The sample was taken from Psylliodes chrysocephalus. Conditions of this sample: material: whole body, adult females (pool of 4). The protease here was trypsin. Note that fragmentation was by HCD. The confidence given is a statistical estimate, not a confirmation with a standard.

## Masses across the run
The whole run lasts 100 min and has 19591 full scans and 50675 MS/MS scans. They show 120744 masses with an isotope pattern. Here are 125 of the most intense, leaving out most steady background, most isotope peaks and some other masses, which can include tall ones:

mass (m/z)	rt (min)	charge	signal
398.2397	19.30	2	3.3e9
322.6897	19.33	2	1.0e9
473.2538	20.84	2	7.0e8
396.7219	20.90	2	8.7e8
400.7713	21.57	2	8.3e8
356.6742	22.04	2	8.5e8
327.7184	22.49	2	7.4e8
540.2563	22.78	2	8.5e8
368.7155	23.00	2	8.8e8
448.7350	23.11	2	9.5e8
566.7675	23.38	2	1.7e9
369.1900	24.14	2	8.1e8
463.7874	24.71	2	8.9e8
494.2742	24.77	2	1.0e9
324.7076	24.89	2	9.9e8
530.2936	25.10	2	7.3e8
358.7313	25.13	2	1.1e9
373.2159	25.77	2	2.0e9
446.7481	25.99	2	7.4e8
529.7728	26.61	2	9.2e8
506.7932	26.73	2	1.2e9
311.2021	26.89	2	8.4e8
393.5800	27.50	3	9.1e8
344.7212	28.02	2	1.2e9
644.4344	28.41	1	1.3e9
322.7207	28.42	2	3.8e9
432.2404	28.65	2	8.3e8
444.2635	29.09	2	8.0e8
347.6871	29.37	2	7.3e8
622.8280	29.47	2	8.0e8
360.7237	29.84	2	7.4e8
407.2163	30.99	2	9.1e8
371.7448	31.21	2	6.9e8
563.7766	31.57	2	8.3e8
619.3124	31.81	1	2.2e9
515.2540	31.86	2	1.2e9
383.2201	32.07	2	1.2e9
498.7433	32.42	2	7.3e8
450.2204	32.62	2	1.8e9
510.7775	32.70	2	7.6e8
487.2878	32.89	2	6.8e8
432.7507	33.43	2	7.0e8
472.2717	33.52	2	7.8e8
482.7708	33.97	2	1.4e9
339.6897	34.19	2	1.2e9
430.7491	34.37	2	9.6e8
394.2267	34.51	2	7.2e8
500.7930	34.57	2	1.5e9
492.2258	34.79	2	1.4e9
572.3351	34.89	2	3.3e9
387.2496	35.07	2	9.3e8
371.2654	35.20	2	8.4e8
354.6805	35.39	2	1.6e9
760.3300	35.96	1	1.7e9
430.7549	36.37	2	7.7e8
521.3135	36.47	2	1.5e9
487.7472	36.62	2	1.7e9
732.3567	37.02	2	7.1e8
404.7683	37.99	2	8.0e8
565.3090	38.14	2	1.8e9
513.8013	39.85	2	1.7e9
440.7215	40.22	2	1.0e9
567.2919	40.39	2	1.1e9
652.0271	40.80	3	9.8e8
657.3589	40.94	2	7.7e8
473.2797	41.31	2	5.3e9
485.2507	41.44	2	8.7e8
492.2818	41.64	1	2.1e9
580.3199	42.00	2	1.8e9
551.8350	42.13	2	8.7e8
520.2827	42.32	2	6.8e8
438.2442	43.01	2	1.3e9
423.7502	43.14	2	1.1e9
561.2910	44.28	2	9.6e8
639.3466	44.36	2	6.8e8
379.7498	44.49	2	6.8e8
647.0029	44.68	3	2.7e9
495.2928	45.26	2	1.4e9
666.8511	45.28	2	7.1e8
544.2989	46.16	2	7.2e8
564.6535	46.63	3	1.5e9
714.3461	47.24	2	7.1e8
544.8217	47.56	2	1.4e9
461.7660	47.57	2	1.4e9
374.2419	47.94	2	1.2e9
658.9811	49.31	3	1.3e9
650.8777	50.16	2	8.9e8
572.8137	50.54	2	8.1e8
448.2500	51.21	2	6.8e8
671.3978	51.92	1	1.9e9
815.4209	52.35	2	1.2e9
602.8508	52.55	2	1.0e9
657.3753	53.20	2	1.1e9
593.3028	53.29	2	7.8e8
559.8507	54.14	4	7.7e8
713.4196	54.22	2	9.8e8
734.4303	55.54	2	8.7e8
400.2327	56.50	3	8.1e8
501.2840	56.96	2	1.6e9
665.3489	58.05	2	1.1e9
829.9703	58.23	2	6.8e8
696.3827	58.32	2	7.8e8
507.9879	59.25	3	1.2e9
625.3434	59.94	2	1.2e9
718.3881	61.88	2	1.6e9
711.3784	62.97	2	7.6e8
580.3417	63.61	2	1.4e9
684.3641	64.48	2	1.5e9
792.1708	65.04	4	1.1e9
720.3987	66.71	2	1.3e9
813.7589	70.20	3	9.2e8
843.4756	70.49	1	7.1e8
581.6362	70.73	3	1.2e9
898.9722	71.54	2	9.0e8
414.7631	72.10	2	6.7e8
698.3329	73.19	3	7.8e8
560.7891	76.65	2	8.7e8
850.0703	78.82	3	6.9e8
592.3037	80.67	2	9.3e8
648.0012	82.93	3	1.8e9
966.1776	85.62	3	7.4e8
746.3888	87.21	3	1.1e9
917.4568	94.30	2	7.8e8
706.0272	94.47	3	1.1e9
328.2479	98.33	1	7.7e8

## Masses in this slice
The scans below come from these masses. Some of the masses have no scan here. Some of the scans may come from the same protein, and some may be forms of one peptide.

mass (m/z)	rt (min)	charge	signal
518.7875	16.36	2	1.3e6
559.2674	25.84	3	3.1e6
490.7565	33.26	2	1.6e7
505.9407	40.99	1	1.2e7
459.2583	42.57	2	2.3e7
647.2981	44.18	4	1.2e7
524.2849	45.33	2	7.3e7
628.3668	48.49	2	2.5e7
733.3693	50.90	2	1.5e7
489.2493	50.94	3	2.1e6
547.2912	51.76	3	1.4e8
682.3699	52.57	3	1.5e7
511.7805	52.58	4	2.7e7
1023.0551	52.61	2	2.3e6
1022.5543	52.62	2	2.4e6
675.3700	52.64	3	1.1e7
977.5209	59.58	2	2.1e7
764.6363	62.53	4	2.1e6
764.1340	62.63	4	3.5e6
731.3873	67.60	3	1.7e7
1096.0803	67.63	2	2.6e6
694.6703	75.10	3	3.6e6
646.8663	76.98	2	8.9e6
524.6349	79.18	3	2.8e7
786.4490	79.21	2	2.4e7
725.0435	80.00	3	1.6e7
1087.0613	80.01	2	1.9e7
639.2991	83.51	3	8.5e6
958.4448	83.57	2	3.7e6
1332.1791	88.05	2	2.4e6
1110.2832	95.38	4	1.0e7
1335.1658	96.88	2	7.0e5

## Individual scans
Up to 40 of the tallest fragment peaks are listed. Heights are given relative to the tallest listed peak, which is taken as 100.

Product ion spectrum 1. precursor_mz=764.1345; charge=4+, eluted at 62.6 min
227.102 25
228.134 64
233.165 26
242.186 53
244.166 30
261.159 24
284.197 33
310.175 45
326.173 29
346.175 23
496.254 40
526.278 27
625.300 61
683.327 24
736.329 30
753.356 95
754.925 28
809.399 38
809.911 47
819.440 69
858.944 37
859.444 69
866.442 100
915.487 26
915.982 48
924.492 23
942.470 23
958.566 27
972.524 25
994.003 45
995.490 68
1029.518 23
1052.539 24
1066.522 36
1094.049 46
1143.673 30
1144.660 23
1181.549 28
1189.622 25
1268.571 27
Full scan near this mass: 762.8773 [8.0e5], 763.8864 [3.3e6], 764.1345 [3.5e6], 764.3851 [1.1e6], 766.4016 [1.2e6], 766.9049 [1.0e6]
ID: LKPEVLEDLKQNTEFSDAEIQEWYK selected as M+1 (99%)
Source protein: EF-hand domain-containing protein (PSYICH_LOCUS12788, A0A9P0GK19)
Fragment matches: internal PE at 227.102 | b2 at 242.186 | y2 at 310.175 | internal PEV at 326.173 | y3 at 496.254 | y4 at 625.300 | internal PEVLED at 683.327 | y5-17 at 736.329 | y5 at 753.356 | b13(2+) at 754.925 | b14(2+) at 819.440 | y6 at 866.442 | b8 at 924.492 | b17(2+) at 994.003 | y7 at 995.490 | b18(2+) at 1029.518 | y8 at 1066.522 | b19(2+) at 1094.049 | y9 at 1181.549 | y10 at 1268.571

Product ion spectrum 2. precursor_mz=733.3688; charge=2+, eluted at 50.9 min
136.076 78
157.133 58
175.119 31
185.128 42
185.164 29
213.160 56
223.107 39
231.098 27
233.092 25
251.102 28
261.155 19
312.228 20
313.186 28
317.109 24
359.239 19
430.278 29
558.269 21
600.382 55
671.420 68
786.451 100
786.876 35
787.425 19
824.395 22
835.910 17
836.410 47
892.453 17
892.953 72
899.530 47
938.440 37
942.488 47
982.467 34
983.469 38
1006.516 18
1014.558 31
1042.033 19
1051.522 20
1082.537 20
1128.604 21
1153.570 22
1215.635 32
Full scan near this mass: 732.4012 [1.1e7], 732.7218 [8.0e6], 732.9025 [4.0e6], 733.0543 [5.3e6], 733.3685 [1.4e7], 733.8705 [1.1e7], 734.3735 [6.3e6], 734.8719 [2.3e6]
ID: YSSNDLDAGLAALR (99%)
Source protein: N-acetylneuraminate lyase (PSYICH_LOCUS182, A0A9P0CFJ9)
Fragment matches: Y immonium at 136.076 | internal LA-28 at 157.133 | y1 at 175.119 | internal LA at 185.128 | a2 at 223.107 | b2-18 at 233.092 | b2 at 251.102 | internal AGLA at 313.186 | internal SND at 317.109 | y3 at 359.239 | y4 at 430.278 | y6 at 600.382 | y7 at 671.420 | y8 at 786.451 | y9 at 899.530 | y10 at 1014.558 | y11 at 1128.604 | y12 at 1215.635

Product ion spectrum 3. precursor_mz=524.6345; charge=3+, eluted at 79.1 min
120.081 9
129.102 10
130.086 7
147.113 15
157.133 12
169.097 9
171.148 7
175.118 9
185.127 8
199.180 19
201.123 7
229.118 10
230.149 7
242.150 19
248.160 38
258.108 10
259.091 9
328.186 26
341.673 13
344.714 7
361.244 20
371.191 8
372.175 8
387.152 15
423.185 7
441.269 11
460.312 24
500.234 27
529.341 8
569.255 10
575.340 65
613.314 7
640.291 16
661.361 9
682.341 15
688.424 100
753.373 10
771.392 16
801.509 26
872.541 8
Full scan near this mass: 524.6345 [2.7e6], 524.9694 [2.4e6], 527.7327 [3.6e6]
ID: IQEELSAIIDVITK (99%)
Source protein: N-acetylneuraminate lyase (PSYICH_LOCUS182, A0A9P0CFJ9)
Fragment matches: y1-18 at 129.102 | y1-17 at 130.086 | y1 at 147.113 | internal AI-28 at 157.133 | internal AI at 185.127 | internal LS at 201.123 | internal ID at 229.118 | y2-18 at 230.149 | b2 at 242.150 | y2 at 248.160 | internal QE at 258.108 | internal EE at 259.091 | internal IDV at 328.186 | y6(2+) at 344.714 | y3 at 361.244 | b3 at 371.191 | internal EEL at 372.175 | internal QEE at 387.152 | internal IIDV at 441.269 | y4 at 460.312 | b4 at 500.234 | y5 at 575.340 | b5 at 613.314 | b6-18 at 682.341 | y6 at 688.424 | b7-18 at 753.373 | b7 at 771.392 | y7 at 801.509 | y8 at 872.541

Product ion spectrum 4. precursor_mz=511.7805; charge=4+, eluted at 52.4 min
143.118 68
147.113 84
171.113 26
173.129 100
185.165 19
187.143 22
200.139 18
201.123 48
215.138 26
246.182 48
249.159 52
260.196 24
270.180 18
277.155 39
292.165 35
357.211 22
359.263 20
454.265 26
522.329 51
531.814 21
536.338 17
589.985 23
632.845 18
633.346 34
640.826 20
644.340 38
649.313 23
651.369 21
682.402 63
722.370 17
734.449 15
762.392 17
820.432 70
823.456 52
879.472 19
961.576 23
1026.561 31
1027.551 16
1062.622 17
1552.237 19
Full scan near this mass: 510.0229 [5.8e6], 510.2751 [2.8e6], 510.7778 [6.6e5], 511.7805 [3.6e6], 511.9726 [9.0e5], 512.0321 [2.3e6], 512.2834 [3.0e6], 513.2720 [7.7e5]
ID: IYKLEDQKFDLEYLVK (99%)
Source protein: Troponin I (PSYICH_LOCUS2233, A0A9P0G8B0)
Fragment matches: y1 at 147.113 | y2 at 246.182 | a2 at 249.159 | b2 at 277.155 | internal YK at 292.165 | y3 at 359.263 | y4 at 522.329 | y14(3+) at 589.985 | y10-18(2+) at 632.845 | b15(3+) at 633.346 | b10(2+) at 640.826 | y15(3+) at 644.340 | y5 at 651.369 | b6 at 762.392 | y13(2+) at 820.432 | y7 at 879.472 | y8 at 1026.561

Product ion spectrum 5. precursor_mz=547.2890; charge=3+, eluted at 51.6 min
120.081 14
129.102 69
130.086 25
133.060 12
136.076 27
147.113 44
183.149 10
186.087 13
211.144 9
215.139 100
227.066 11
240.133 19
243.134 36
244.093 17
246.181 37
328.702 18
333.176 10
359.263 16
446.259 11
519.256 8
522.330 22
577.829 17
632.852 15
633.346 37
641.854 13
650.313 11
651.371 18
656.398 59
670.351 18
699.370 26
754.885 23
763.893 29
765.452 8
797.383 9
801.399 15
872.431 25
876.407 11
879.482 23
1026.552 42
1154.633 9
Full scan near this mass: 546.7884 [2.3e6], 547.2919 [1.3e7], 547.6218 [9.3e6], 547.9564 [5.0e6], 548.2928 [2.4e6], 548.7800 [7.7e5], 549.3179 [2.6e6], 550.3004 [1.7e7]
Against scan 4, the neutral mass is about 404.25 Da lighter. Shared peaks include that scan's y1, y2, y3, y4, y5, y7 and y8.
ID: LEDQKFDLEYLVK (99%)
Source protein: Troponin I (PSYICH_LOCUS2233, A0A9P0G8B0)
Fragment matches: F immonium at 120.081 | y1-18 at 129.102 | y1-17 at 130.086 | Y immonium at 136.076 | y1 at 147.113 | a2 at 215.139 | b2 at 243.134 | internal DQ at 244.093 | y2 at 246.181 | y3 at 359.263 | internal DQKF at 519.256 | y4 at 522.330 | y9(2+) at 577.829 | y10-18(2+) at 632.852 | y10-17(2+) at 633.346 | y10(2+) at 641.854 | y5 at 651.371 | y11(2+) at 699.370 | y12-18(2+) at 754.885 | y12(2+) at 763.893 | b7 at 876.407 | y7 at 879.482 | y8 at 1026.552 | y9 at 1154.633

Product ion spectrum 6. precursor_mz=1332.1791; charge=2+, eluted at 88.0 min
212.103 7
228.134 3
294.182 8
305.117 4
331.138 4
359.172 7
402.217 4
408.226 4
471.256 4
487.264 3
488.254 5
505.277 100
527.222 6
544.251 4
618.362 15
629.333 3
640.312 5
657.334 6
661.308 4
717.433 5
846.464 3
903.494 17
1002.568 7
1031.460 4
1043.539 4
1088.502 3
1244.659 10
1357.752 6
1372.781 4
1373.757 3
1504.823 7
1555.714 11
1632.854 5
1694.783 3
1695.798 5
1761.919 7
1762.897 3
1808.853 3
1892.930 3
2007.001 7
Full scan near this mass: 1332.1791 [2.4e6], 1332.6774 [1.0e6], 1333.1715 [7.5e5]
ID: WSGVNINMEQFLNQVGEVIPNFK (90%)
Source protein: N-acetylneuraminate lyase (PSYICH_LOCUS182, A0A9P0CFJ9)
Fragment matches: internal PN at 212.103 | internal NI at 228.134 | y2 at 294.182 | b3 at 331.138 | internal INM at 359.172 | y3 at 408.226 | y4-18 at 487.264 | y4-17 at 488.254 | y4 at 505.277 | b5-17 at 527.222 | b5 at 544.251 | y5 at 618.362 | b6-17 at 640.312 | b6 at 657.334 | y6 at 717.433 | y7 at 846.464 | y8 at 903.494 | y9 at 1002.568 | b9 at 1031.460 | y11 at 1244.659 | y12 at 1357.752 | y13 at 1504.823 | y14 at 1632.854 | y15 at 1761.919 | y16 at 1892.930 | y17 at 2007.001

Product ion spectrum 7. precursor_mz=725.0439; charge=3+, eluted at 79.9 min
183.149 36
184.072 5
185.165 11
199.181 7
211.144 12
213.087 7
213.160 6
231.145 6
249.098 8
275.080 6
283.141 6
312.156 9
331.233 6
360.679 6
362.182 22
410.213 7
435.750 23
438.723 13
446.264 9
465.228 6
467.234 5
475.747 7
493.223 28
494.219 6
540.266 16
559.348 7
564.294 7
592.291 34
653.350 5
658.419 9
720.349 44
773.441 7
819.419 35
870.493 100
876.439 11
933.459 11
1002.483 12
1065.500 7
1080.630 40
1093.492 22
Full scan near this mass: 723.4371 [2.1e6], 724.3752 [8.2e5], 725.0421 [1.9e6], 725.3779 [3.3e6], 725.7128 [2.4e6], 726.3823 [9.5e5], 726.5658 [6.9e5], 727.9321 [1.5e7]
ID: (pyro)-QHLMVQVGGC(cam)PLPDVLDLAK (99%)
Source protein: N-acetylneuraminate lyase (PSYICH_LOCUS182, A0A9P0CFJ9)
Fragment matches: internal PL-28 at 183.149 | internal VL-28 at 185.165 | internal PL at 211.144 | internal PD at 213.087 | internal VL at 213.160 | b2 at 249.098 | internal GGC(cam) at 275.080 | internal PDV at 312.156 | y3 at 331.233 | b6(2+) at 360.679 | b3 at 362.182 | b7(2+) at 410.213 | y8(2+) at 435.750 | b8(2+) at 438.723 | y4 at 446.264 | a4 at 465.228 | b9(2+) at 467.234 | b4 at 493.223 | internal PDVLD at 540.266 | y5 at 559.348 | a5 at 564.294 | b5 at 592.291 | internal PDVLDL at 653.350 | y6 at 658.419 | b6 at 720.349 | y7 at 773.441 | b7 at 819.419 | y8 at 870.493 | b8 at 876.439 | b9 at 933.459 | a10 at 1065.500 | y10 at 1080.630 | b10 at 1093.492

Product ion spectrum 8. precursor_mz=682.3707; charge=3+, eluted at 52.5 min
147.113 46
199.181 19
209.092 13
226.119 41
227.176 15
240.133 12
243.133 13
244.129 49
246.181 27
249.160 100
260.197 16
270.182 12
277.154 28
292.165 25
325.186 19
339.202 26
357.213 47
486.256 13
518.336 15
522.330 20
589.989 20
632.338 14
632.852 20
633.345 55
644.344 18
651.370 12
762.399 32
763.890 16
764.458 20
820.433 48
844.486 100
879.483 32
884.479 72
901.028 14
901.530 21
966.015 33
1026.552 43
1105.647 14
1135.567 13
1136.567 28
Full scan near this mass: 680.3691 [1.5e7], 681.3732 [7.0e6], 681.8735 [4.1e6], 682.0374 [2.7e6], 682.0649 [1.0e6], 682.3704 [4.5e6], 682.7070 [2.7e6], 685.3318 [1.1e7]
ID: IYKLEDQKFDLEYLVK selected as M+1 (99%)
Source protein: Troponin I (PSYICH_LOCUS2233, A0A9P0G8B0)
Fragment matches: y1 at 147.113 | internal LE at 243.133 | y2 at 246.181 | a2 at 249.160 | b2 at 277.154 | internal YK at 292.165 | internal KLED at 486.256 | b4 at 518.336 | y4 at 522.330 | y14(3+) at 589.989 | y10-18(2+) at 632.852 | y10-17(2+) at 633.345 | y15(3+) at 644.344 | y5 at 651.370 | b6 at 762.399 | y12(2+) at 763.890 | y6 at 764.458 | y13(2+) at 820.433 | y7 at 879.483 | y14(2+) at 884.479 | y15(2+) at 966.015 | y8 at 1026.552

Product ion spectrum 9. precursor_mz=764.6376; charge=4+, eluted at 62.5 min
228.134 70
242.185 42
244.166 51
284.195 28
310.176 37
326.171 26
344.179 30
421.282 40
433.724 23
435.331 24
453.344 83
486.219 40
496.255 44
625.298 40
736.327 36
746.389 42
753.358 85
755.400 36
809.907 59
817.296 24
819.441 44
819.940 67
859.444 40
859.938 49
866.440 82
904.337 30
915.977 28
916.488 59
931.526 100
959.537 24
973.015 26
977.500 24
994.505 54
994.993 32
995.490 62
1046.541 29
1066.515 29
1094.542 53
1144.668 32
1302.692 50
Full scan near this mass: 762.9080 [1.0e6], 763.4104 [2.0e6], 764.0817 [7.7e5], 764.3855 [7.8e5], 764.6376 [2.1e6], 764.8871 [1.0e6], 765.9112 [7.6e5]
ID: LKPEVLEDLKQNTEFSDAEIQEWYK selected as M+3 (75%); LKPEVLEDLKQN(deam)TEFSDAEIQEWYK selected as M+2 (10%); anything else (15%)
A deamidated peptide is hard to tell from a heavier isotope of the unmodified one.
Source protein: EF-hand domain-containing protein (PSYICH_LOCUS12788, A0A9P0GK19)
Fragment matches (first sequence): b2 at 242.185 | y2 at 310.176 | internal PEV at 326.171 | y6(2+) at 433.724 | y3 at 496.255 | y4 at 625.298 | y5-17 at 736.327 | y5 at 753.358 | b14(2+) at 819.441 | b14(2+) M+1 at 819.940 | y6 at 866.440 | y7 at 995.490 | y8 at 1066.515

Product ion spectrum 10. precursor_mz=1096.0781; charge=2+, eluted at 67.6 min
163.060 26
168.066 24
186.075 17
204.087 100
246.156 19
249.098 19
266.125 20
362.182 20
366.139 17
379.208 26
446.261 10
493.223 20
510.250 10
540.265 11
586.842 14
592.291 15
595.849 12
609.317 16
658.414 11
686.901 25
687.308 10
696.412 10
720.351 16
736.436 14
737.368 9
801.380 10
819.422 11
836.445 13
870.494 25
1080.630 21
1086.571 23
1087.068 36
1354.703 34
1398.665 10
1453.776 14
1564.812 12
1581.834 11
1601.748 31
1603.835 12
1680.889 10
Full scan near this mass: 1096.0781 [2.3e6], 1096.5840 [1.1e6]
ID: QHLMVQVGGC(cam)PLPDVLDLAK selected as M+1 (99%)
Source protein: N-acetylneuraminate lyase (PSYICH_LOCUS182, A0A9P0CFJ9)
Fragment matches: b2-17 at 249.098 | b2 at 266.125 | b3-17 at 362.182 | b3 at 379.208 | y4 at 446.261 | b4-17 at 493.223 | b4 at 510.250 | internal PDVLD at 540.265 | b5-17 at 592.291 | b5 at 609.317 | y6 at 658.414 | b6-17 at 720.351 | b7-17 at 819.422 | b7 at 836.445 | y8 at 870.494 | y10 at 1080.630 | p-18(2+) at 1086.571 | p-17(2+) at 1087.068 | y13 at 1354.703 | y14 at 1453.776 | y15-17 at 1564.812 | y15 at 1581.834 | y16 at 1680.889

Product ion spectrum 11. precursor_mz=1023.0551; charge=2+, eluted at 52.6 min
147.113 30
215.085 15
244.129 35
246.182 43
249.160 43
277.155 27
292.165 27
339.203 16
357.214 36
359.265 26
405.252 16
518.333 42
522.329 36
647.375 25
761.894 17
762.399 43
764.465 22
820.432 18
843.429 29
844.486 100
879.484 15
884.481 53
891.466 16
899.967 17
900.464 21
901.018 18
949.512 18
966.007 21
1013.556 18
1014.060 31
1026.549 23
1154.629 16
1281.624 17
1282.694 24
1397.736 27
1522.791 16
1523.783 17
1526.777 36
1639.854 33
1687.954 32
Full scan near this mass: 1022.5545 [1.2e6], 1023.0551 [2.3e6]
ID: IYKLEDQKFDLEYLVK selected as M+1 (99%)
Source protein: Troponin I (PSYICH_LOCUS2233, A0A9P0G8B0)
Fragment matches: y1 at 147.113 | y2 at 246.182 | a2 at 249.160 | b2 at 277.155 | internal YK at 292.165 | y3 at 359.265 | b3 at 405.252 | b4 at 518.333 | y4 at 522.329 | b5 at 647.375 | b12(2+) at 761.894 | b6 at 762.399 | y6 at 764.465 | y13(2+) at 820.432 | b13(2+) at 843.429 | y7 at 879.484 | y14(2+) at 884.481 | b14-17(2+) at 891.466 | b14(2+) at 899.967 | b14(2+) M+1 at 900.464 | b15(2+) at 949.512 | y15(2+) at 966.007 | p-18(2+) at 1013.556 | p-18(2+) M+1 at 1014.060 | y8 at 1026.549 | y9 at 1154.629 | y10 at 1282.694 | y11 at 1397.736 | b12 at 1522.791 | b12 M+1 at 1523.783 | y12 at 1526.777 | y13 at 1639.854

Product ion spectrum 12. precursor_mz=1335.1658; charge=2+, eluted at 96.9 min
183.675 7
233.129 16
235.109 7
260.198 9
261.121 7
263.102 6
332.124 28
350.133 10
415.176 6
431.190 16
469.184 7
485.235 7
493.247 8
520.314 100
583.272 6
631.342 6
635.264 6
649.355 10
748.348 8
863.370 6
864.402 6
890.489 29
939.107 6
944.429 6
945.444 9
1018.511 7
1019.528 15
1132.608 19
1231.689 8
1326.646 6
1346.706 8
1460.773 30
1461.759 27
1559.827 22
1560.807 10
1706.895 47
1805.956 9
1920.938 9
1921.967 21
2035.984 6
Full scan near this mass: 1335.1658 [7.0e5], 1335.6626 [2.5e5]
ID: no peptide assigned

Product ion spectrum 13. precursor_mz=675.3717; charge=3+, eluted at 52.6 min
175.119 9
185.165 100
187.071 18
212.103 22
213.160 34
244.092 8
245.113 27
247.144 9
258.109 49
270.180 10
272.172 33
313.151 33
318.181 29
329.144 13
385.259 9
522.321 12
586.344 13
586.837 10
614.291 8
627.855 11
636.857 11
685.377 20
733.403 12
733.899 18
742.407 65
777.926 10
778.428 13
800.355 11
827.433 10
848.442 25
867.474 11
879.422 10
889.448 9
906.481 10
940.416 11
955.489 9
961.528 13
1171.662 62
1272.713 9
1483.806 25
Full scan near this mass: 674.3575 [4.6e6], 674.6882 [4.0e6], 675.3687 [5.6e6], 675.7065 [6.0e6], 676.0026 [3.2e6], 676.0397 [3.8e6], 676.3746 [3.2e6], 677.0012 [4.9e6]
ID: LVGEAAPNTPLLYYHIPR (99%)
Source protein: N-acetylneuraminate lyase (PSYICH_LOCUS182, A0A9P0CFJ9)
Fragment matches: y1 at 175.119 | a2 at 185.165 | internal GE at 187.071 | internal PN at 212.103 | b2 at 213.160 | internal GEA at 258.109 | b3 at 270.180 | y2 at 272.172 | internal PNT at 313.151 | internal GEAA at 329.144 | y3 at 385.259 | y4 at 522.321 | y10-18(2+) at 627.855 | y10(2+) at 636.857 | y5 at 685.377 | y12-18(2+) at 733.403 | y12-17(2+) at 733.899 | y12(2+) at 742.407 | y13(2+) at 777.926 | y13(2+) M+1 at 778.428 | y6 at 848.442 | y16(2+) at 906.481 | y7 at 961.528 | y9 at 1171.662 | y10 at 1272.713 | y12 at 1483.806
Likely co-fragmented peptide: HIYEAADASLQLQEFYK, 3+, precursor 676.00. Ions: b5 at 614.291 | b7 at 800.355 | y6 at 827.433 | y7 at 955.489

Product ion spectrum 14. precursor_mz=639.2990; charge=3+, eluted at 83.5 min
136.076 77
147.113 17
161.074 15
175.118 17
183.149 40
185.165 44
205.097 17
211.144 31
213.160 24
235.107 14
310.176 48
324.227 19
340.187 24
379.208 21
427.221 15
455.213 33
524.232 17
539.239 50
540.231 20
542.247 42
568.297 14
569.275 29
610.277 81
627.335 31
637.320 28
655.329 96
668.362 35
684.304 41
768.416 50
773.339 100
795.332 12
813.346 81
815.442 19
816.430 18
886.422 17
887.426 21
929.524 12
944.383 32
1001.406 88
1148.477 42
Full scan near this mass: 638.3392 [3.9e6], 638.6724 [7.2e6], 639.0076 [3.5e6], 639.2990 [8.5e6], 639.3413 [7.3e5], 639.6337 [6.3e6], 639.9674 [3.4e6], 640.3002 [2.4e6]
ID: SPLEDLIFGMEDC(cam)VYK (99%)
Source protein: Uncharacterized protein (PSYICH_LOCUS11730, A0A9P0D3P5)
Fragment matches: Y immonium at 136.076 | y1 at 147.113 | internal PL-28 at 183.149 | internal FG at 205.097 | internal PL at 211.144 | y2 at 310.176 | internal PLE at 340.187 | b4 at 427.221 | internal PLED at 455.213 | b5-18 at 524.232 | b5 at 542.247 | internal PLEDL at 568.297 | y4 at 569.275 | a6 at 627.335 | b6-18 at 637.320 | b6 at 655.329 | y5 at 684.304 | b7 at 768.416 | y6-18 at 795.332 | y6 at 813.346 | y7 at 944.383 | y8 at 1001.406 | y9 at 1148.477

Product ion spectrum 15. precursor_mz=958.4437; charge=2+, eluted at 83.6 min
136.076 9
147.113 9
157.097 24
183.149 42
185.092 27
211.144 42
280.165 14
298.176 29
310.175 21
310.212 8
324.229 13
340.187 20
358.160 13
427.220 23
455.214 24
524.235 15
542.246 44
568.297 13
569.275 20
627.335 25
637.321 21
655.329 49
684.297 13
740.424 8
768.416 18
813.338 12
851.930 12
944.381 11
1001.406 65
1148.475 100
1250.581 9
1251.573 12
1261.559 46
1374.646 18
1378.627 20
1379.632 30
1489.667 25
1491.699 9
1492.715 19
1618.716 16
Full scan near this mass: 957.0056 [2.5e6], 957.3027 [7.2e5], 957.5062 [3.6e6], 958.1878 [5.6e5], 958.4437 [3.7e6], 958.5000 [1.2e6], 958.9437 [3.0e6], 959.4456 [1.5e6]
Same neutral mass as scan 14, in a different charge state and at about the same time. Shared peaks include that scan's y1, y2, y4, y5, y6, y7, y8 and y9.
ID: SPLEDLIFGMEDC(cam)VYK (99%)
Source protein: Uncharacterized protein (PSYICH_LOCUS11730, A0A9P0D3P5)
Fragment matches: Y immonium at 136.076 | y1 at 147.113 | a2 at 157.097 | internal PL-28 at 183.149 | b2 at 185.092 | internal PL at 211.144 | b3-18 at 280.165 | b3 at 298.176 | y2 at 310.175 | internal PLE at 340.187 | internal LED at 358.160 | b4 at 427.220 | internal PLED at 455.214 | b5-18 at 524.235 | b5 at 542.246 | internal PLEDL at 568.297 | y4 at 569.275 | a6 at 627.335 | b6-18 at 637.321 | b6 at 655.329 | y5 at 684.297 | a7 at 740.424 | b7 at 768.416 | y6 at 813.338 | y7 at 944.381 | y8 at 1001.406 | y9 at 1148.475 | y10 at 1261.559 | y11 at 1374.646 | y12 at 1489.667 | y13 at 1618.716

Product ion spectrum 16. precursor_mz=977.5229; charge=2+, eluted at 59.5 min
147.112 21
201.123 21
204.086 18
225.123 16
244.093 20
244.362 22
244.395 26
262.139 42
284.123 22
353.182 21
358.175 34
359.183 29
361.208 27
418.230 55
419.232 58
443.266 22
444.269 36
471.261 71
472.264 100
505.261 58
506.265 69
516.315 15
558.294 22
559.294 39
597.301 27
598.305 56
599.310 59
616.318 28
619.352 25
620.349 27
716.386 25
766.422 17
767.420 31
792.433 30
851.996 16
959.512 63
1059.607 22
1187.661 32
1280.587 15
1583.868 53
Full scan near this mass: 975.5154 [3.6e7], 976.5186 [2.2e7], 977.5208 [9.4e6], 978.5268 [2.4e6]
ID: ELQPDAIQTEVTIQLQK (90%)
Source protein: AFG1-like ATPase (PSYICH_LOCUS14146, A0A9P0D3P7)
Fragment matches: y1 at 147.112 | b2-18 at 225.123 | internal PDA at 284.123 | b3-18 at 353.182 | y8-17(2+) at 471.261 | y4 at 516.315 | y14(2+) at 792.433 | y9 at 1059.607 | y10 at 1187.661 | y14 at 1583.868

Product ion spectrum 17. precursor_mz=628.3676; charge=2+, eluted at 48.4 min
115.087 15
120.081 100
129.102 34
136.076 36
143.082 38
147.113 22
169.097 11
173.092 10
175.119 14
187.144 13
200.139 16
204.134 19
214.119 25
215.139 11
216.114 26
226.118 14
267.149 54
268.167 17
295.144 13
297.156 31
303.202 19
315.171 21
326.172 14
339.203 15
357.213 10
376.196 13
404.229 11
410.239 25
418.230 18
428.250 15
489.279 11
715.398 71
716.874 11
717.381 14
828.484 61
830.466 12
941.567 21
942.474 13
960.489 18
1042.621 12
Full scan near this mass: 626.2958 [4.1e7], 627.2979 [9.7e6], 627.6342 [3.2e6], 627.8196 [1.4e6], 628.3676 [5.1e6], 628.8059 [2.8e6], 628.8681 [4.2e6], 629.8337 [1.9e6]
ID: AAATLLSPIDVGK (99%)
Source protein: N-acetylneuraminate lyase (PSYICH_LOCUS182, A0A9P0CFJ9)
Fragment matches: a2 at 115.087 | y1-18 at 129.102 | b2 at 143.082 | y1 at 147.113 | internal AT at 173.092 | internal TL-28 at 187.144 | y2 at 204.134 | b3 at 214.119 | internal TL at 215.139 | b4-18 at 297.156 | y3 at 303.202 | internal PID at 326.172 | internal AATL at 357.213 | b5-18 at 410.239 | y4 at 418.230 | b5 at 428.250 | y7 at 715.398 | y8 at 828.484 | y9 at 941.567 | y10 at 1042.621

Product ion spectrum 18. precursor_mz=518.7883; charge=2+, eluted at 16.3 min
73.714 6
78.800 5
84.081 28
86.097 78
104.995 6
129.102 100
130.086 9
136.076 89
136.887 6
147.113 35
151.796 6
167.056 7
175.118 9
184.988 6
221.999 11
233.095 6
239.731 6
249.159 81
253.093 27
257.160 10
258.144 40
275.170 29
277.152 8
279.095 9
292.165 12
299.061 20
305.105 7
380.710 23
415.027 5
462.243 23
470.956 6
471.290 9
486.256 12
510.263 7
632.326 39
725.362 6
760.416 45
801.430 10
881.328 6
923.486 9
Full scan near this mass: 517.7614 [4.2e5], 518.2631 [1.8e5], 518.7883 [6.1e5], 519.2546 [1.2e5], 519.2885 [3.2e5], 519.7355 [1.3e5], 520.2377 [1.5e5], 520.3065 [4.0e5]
ID: IYKLEDQK (98%)
Source protein: Troponin I (PSYICH_LOCUS2233, A0A9P0G8B0)
Fragment matches: K-17 immonium at 84.081 | L/I immonium at 86.097 | y1-18 at 129.102 | y1-17 at 130.086 | Y immonium at 136.076 | y1 at 147.113 | a2 at 249.159 | y2-18 at 257.160 | y2-17 at 258.144 | y2 at 275.170 | b2 at 277.152 | internal YK at 292.165 | y6(2+) at 380.710 | y7(2+) at 462.243 | internal KLED at 486.256 | y5 at 632.326 | y6 at 760.416 | y7 at 923.486

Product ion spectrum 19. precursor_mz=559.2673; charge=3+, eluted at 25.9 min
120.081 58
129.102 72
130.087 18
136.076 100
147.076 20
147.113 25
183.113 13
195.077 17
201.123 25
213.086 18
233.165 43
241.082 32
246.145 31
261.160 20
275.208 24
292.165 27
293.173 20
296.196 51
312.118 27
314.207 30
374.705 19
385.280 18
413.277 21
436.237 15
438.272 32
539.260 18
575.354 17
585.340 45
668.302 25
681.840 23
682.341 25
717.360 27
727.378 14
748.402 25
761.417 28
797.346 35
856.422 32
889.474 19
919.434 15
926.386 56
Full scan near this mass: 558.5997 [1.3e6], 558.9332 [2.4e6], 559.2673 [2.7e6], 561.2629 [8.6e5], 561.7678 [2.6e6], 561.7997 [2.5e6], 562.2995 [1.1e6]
ID: no confident match

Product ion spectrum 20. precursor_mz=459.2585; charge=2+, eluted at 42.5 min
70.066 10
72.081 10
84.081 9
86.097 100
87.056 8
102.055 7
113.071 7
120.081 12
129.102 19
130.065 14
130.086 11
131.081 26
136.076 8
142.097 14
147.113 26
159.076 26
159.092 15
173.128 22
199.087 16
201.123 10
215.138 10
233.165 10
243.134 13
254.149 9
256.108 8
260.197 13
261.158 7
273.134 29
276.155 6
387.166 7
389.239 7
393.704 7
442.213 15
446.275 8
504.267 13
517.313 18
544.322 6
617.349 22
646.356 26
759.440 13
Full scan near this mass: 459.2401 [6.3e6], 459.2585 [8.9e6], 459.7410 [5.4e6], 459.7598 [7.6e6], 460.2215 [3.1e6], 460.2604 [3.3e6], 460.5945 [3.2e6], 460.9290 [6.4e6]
ID: ASLEAWLK (99%)
Source protein: N-acetylneuraminate lyase (PSYICH_LOCUS182, A0A9P0CFJ9)
Fragment matches: K-17 immonium at 84.081 | L/I immonium at 86.097 | E immonium at 102.055 | y1-18 at 129.102 | y1-17 at 130.086 | a2 at 131.081 | y1 at 147.113 | b2 at 159.076 | W immonium at 159.092 | internal SL-28 at 173.128 | internal SL at 201.123 | internal LE-28 at 215.138 | internal LE at 243.134 | b3-18 at 254.149 | y2 at 260.197 | internal EAW at 387.166 | y3 at 446.275 | y4 at 517.313 | y5 at 646.356 | y6 at 759.440

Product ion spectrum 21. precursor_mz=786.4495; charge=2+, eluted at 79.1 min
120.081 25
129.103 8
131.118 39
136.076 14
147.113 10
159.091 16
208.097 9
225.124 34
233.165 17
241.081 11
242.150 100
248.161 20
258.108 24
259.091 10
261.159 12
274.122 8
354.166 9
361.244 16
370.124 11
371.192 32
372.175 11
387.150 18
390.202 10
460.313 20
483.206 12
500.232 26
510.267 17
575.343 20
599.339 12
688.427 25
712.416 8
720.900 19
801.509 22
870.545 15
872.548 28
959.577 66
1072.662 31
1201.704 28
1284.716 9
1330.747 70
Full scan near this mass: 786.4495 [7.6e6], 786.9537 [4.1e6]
The same neutral mass as scan 3, at another charge and at about the same time. Recurring here: that scan's y1, y2, y3, y4, y5, y6, y7 and y8.
ID: IQEELSAIIDVITK (99%)
Source protein: N-acetylneuraminate lyase (PSYICH_LOCUS182, A0A9P0CFJ9)
Fragment matches: y1-18 at 129.103 | y1 at 147.113 | b2-17 at 225.124 | internal EE-18 at 241.081 | b2 at 242.150 | y2 at 248.161 | internal QE at 258.108 | internal EE at 259.091 | b3-17 at 354.166 | y3 at 361.244 | b3 at 371.192 | internal EEL at 372.175 | internal QEE at 387.150 | y4 at 460.313 | b4-17 at 483.206 | b4 at 500.232 | y5 at 575.343 | y6 at 688.427 | y13-18(2+) at 720.900 | y7 at 801.509 | y8 at 872.548 | y9 at 959.577 | y10 at 1072.662 | y11 at 1201.704 | y12 at 1330.747

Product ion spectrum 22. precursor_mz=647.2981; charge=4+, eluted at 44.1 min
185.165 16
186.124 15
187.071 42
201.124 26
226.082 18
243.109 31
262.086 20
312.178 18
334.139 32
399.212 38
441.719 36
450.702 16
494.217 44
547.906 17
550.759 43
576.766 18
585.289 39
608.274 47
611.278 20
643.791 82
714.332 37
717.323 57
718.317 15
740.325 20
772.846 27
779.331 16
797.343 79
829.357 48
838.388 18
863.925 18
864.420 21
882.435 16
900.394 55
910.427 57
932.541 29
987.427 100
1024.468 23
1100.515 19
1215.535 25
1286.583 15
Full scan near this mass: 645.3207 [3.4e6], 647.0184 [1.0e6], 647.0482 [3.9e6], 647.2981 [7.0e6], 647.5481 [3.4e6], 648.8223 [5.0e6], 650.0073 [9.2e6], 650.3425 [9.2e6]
ID: GEVSHTEGINQFADLSADEWSHR selected as M+1 (99%)
Source protein: Cathepsin propeptide inhibitor domain-containing protein (PSYICH_LOCUS2552, A0A9P0CJI4)
Fragment matches: b2 at 187.071 | internal LS at 201.124 | internal NQ at 243.109 | y2 at 312.178 | internal FAD at 334.139 | y3 at 399.212 | y7(2+) at 450.702 | y8(2+) at 494.217 | y9(2+) at 550.759 | b11(2+) at 576.766 | y4 at 585.289 | y10(2+) at 608.274 | b6 at 611.278 | y11(2+) at 643.791 | y5 at 714.332 | y12(2+) at 717.323 | b7 at 740.325 | y13-17(2+) at 772.846 | b8-18 at 779.331 | b8 at 797.343 | y6 at 829.357 | a9 at 882.435 | y7 at 900.394 | b9 at 910.427 | y8 at 987.427 | b10 at 1024.468 | y9 at 1100.515 | y10 at 1215.535 | y11 at 1286.583

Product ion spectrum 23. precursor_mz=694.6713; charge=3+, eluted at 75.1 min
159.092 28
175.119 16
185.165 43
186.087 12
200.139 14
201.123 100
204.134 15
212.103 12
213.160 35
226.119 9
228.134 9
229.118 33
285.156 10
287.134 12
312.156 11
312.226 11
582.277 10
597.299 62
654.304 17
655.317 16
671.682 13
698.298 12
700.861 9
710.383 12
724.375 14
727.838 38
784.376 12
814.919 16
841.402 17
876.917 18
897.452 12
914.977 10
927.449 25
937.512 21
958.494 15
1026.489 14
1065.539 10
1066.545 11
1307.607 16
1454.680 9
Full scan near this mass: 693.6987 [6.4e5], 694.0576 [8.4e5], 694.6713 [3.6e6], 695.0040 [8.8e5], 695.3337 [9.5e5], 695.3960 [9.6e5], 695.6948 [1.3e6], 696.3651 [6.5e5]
ID: DLTANIFSGHEEIFAFDR (99%)
Source protein: AFG1-like ATPase (PSYICH_LOCUS14146, A0A9P0D3P7)
Fragment matches: y1 at 175.119 | internal AN at 186.087 | internal NI-28 at 200.139 | a2 at 201.123 | internal NI at 228.134 | b2 at 229.118 | internal TAN at 287.134 | b3-18 at 312.156 | y9(2+) at 582.277 | y11(2+) at 654.304 | y5 at 655.317 | y12(2+) at 727.838 | y13(2+) at 784.376 | y14(2+) at 841.402 | y15(2+) at 876.917 | y7 at 897.452 | y16(2+) at 927.449 | y8 at 1026.489 | y11 at 1307.607 | y12 at 1454.680

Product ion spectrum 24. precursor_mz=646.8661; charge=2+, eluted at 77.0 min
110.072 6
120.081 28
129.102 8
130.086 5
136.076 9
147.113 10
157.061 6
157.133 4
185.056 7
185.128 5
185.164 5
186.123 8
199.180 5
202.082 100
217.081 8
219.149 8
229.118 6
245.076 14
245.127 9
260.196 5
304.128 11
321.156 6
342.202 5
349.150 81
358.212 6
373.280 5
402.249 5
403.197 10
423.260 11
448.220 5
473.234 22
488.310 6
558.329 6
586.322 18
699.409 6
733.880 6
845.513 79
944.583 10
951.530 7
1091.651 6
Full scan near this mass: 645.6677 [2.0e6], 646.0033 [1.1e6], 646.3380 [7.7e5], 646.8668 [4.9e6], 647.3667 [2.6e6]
ID: SNFVPFIDILK (99%)
Source protein: AFG1-like ATPase (PSYICH_LOCUS14146, A0A9P0D3P7)
Fragment matches: F immonium at 120.081 | y1-18 at 129.102 | y1-17 at 130.086 | y1 at 147.113 | b2-17 at 185.056 | b2 at 202.082 | internal ID at 229.118 | internal PF at 245.127 | y2 at 260.196 | a3 at 321.156 | internal IDI at 342.202 | b3 at 349.150 | internal PFI at 358.212 | y3 at 373.280 | y7(2+) at 423.260 | b4 at 448.220 | y4 at 488.310 | internal PFIDI at 586.322 | internal PFIDIL at 699.409 | y7 at 845.513 | y8 at 944.583 | y9 at 1091.651

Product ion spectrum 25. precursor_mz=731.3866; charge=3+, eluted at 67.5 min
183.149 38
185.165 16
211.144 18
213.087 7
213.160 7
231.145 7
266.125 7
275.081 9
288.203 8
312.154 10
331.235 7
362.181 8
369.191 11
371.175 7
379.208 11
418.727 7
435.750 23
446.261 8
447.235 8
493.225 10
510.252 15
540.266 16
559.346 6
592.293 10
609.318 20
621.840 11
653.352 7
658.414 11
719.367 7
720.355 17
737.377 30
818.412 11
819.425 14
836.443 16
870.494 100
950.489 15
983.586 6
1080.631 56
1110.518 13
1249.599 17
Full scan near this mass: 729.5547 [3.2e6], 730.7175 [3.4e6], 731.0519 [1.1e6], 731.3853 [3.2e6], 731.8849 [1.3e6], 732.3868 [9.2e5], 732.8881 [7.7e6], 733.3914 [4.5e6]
ID: QHLMVQVGGC(cam)PLPDVLDLAK selected as M+2 (99%)
Source protein: N-acetylneuraminate lyase (PSYICH_LOCUS182, A0A9P0CFJ9)
Fragment matches: internal PL-28 at 183.149 | internal VL-28 at 185.165 | internal PL at 211.144 | internal PD at 213.087 | internal VL at 213.160 | b2 at 266.125 | internal GGC(cam) at 275.081 | internal PDV at 312.154 | y3 at 331.235 | b3-17 at 362.181 | b6(2+) at 369.191 | internal C(cam)PL at 371.175 | b3 at 379.208 | b7(2+) at 418.727 | y8(2+) at 435.750 | y4 at 446.261 | b8(2+) at 447.235 | b4-17 at 493.225 | b4 at 510.252 | internal PDVLD at 540.266 | y5 at 559.346 | b5-17 at 592.293 | b5 at 609.318 | internal PDVLDL at 653.352 | y6 at 658.414 | b6-18 at 719.367 | b6-17 at 720.355 | b6 at 737.377 | b7-17 at 819.425 | b7 at 836.443 | y8 at 870.494 | b9 at 950.489 | y9 at 983.586 | y10 at 1080.631 | b10 at 1110.518

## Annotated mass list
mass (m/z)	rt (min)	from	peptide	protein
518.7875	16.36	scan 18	IYKLEDQK	Troponin I (A0A9P0G8B0)
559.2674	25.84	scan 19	no label	-
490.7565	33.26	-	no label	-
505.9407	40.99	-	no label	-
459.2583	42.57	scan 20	ASLEAWLK	N-acetylneuraminate lyase (A0A9P0CFJ9)
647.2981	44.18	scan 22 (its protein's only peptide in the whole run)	GEVSHTEGINQFADLSADEWSHR selected as M+1	Cathepsin propeptide inhibitor domain-containing protein (A0A9P0CJI4) (rests on one peptide)
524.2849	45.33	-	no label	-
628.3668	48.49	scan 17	AAATLLSPIDVGK	N-acetylneuraminate lyase (A0A9P0CFJ9)
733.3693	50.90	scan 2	YSSNDLDAGLAALR	N-acetylneuraminate lyase (A0A9P0CFJ9)
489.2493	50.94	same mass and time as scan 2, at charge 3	YSSNDLDAGLAALR	N-acetylneuraminate lyase (A0A9P0CFJ9)
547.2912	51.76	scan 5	LEDQKFDLEYLVK	Troponin I (A0A9P0G8B0)
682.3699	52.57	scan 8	IYKLEDQKFDLEYLVK selected as M+1	Troponin I (A0A9P0G8B0)
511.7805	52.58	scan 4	IYKLEDQKFDLEYLVK	Troponin I (A0A9P0G8B0)
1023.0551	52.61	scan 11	IYKLEDQKFDLEYLVK selected as M+1	Troponin I (A0A9P0G8B0)
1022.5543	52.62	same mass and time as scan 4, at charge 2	IYKLEDQKFDLEYLVK	Troponin I (A0A9P0G8B0)
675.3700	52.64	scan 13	LVGEAAPNTPLLYYHIPR	N-acetylneuraminate lyase (A0A9P0CFJ9)
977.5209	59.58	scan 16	ELQPDAIQTEVTIQLQK	AFG1-like ATPase (A0A9P0D3P7)
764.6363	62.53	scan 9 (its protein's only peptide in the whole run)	LKPEVLEDLKQNTEFSDAEIQEWYK selected as M+3 (uncertain)	EF-hand domain-containing protein (A0A9P0GK19) (rests on one peptide)
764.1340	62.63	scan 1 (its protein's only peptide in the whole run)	LKPEVLEDLKQNTEFSDAEIQEWYK selected as M+1	EF-hand domain-containing protein (A0A9P0GK19) (rests on one peptide)
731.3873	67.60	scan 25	QHLMVQVGGC(cam)PLPDVLDLAK selected as M+2	N-acetylneuraminate lyase (A0A9P0CFJ9)
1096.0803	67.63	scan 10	QHLMVQVGGC(cam)PLPDVLDLAK selected as M+1	N-acetylneuraminate lyase (A0A9P0CFJ9)
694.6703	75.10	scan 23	DLTANIFSGHEEIFAFDR	AFG1-like ATPase (A0A9P0D3P7)
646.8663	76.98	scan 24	SNFVPFIDILK	AFG1-like ATPase (A0A9P0D3P7)
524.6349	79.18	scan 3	IQEELSAIIDVITK	N-acetylneuraminate lyase (A0A9P0CFJ9)
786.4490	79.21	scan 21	IQEELSAIIDVITK	N-acetylneuraminate lyase (A0A9P0CFJ9)
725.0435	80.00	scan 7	(pyro)-QHLMVQVGGC(cam)PLPDVLDLAK	N-acetylneuraminate lyase (A0A9P0CFJ9)
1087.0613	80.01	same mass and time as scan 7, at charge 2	(pyro)-QHLMVQVGGC(cam)PLPDVLDLAK	N-acetylneuraminate lyase (A0A9P0CFJ9)
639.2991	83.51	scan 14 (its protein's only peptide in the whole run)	SPLEDLIFGMEDC(cam)VYK	Uncharacterized protein (A0A9P0D3P5) (rests on one peptide)
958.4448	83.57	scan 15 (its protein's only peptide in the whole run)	SPLEDLIFGMEDC(cam)VYK	Uncharacterized protein (A0A9P0D3P5) (rests on one peptide)
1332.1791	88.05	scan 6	WSGVNINMEQFLNQVGEVIPNFK	N-acetylneuraminate lyase (A0A9P0CFJ9)
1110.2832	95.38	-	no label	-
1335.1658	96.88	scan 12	no label	-

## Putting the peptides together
- Scans 2, 3, 6, 7, 10, 13, 17, 20, 21 and 25: 7 peptides of N-acetylneuraminate lyase (PSYICH_LOCUS182, A0A9P0CFJ9). These scans cover residues 62-69, 76-95, 127-167, 171-184, 241-254 and 264-276 of its 302 residues.
- Scans 4, 5, 8, 11 and 18: 3 peptides of Troponin I (PSYICH_LOCUS2233, A0A9P0G8B0). These scans cover residues 103-118 of its 569 residues.
- Scans 16, 23 and 24: 3 peptides of AFG1-like ATPase (PSYICH_LOCUS14146, A0A9P0D3P7). These scans cover residues 53-69, 226-236 and 408-425 of its 445 residues.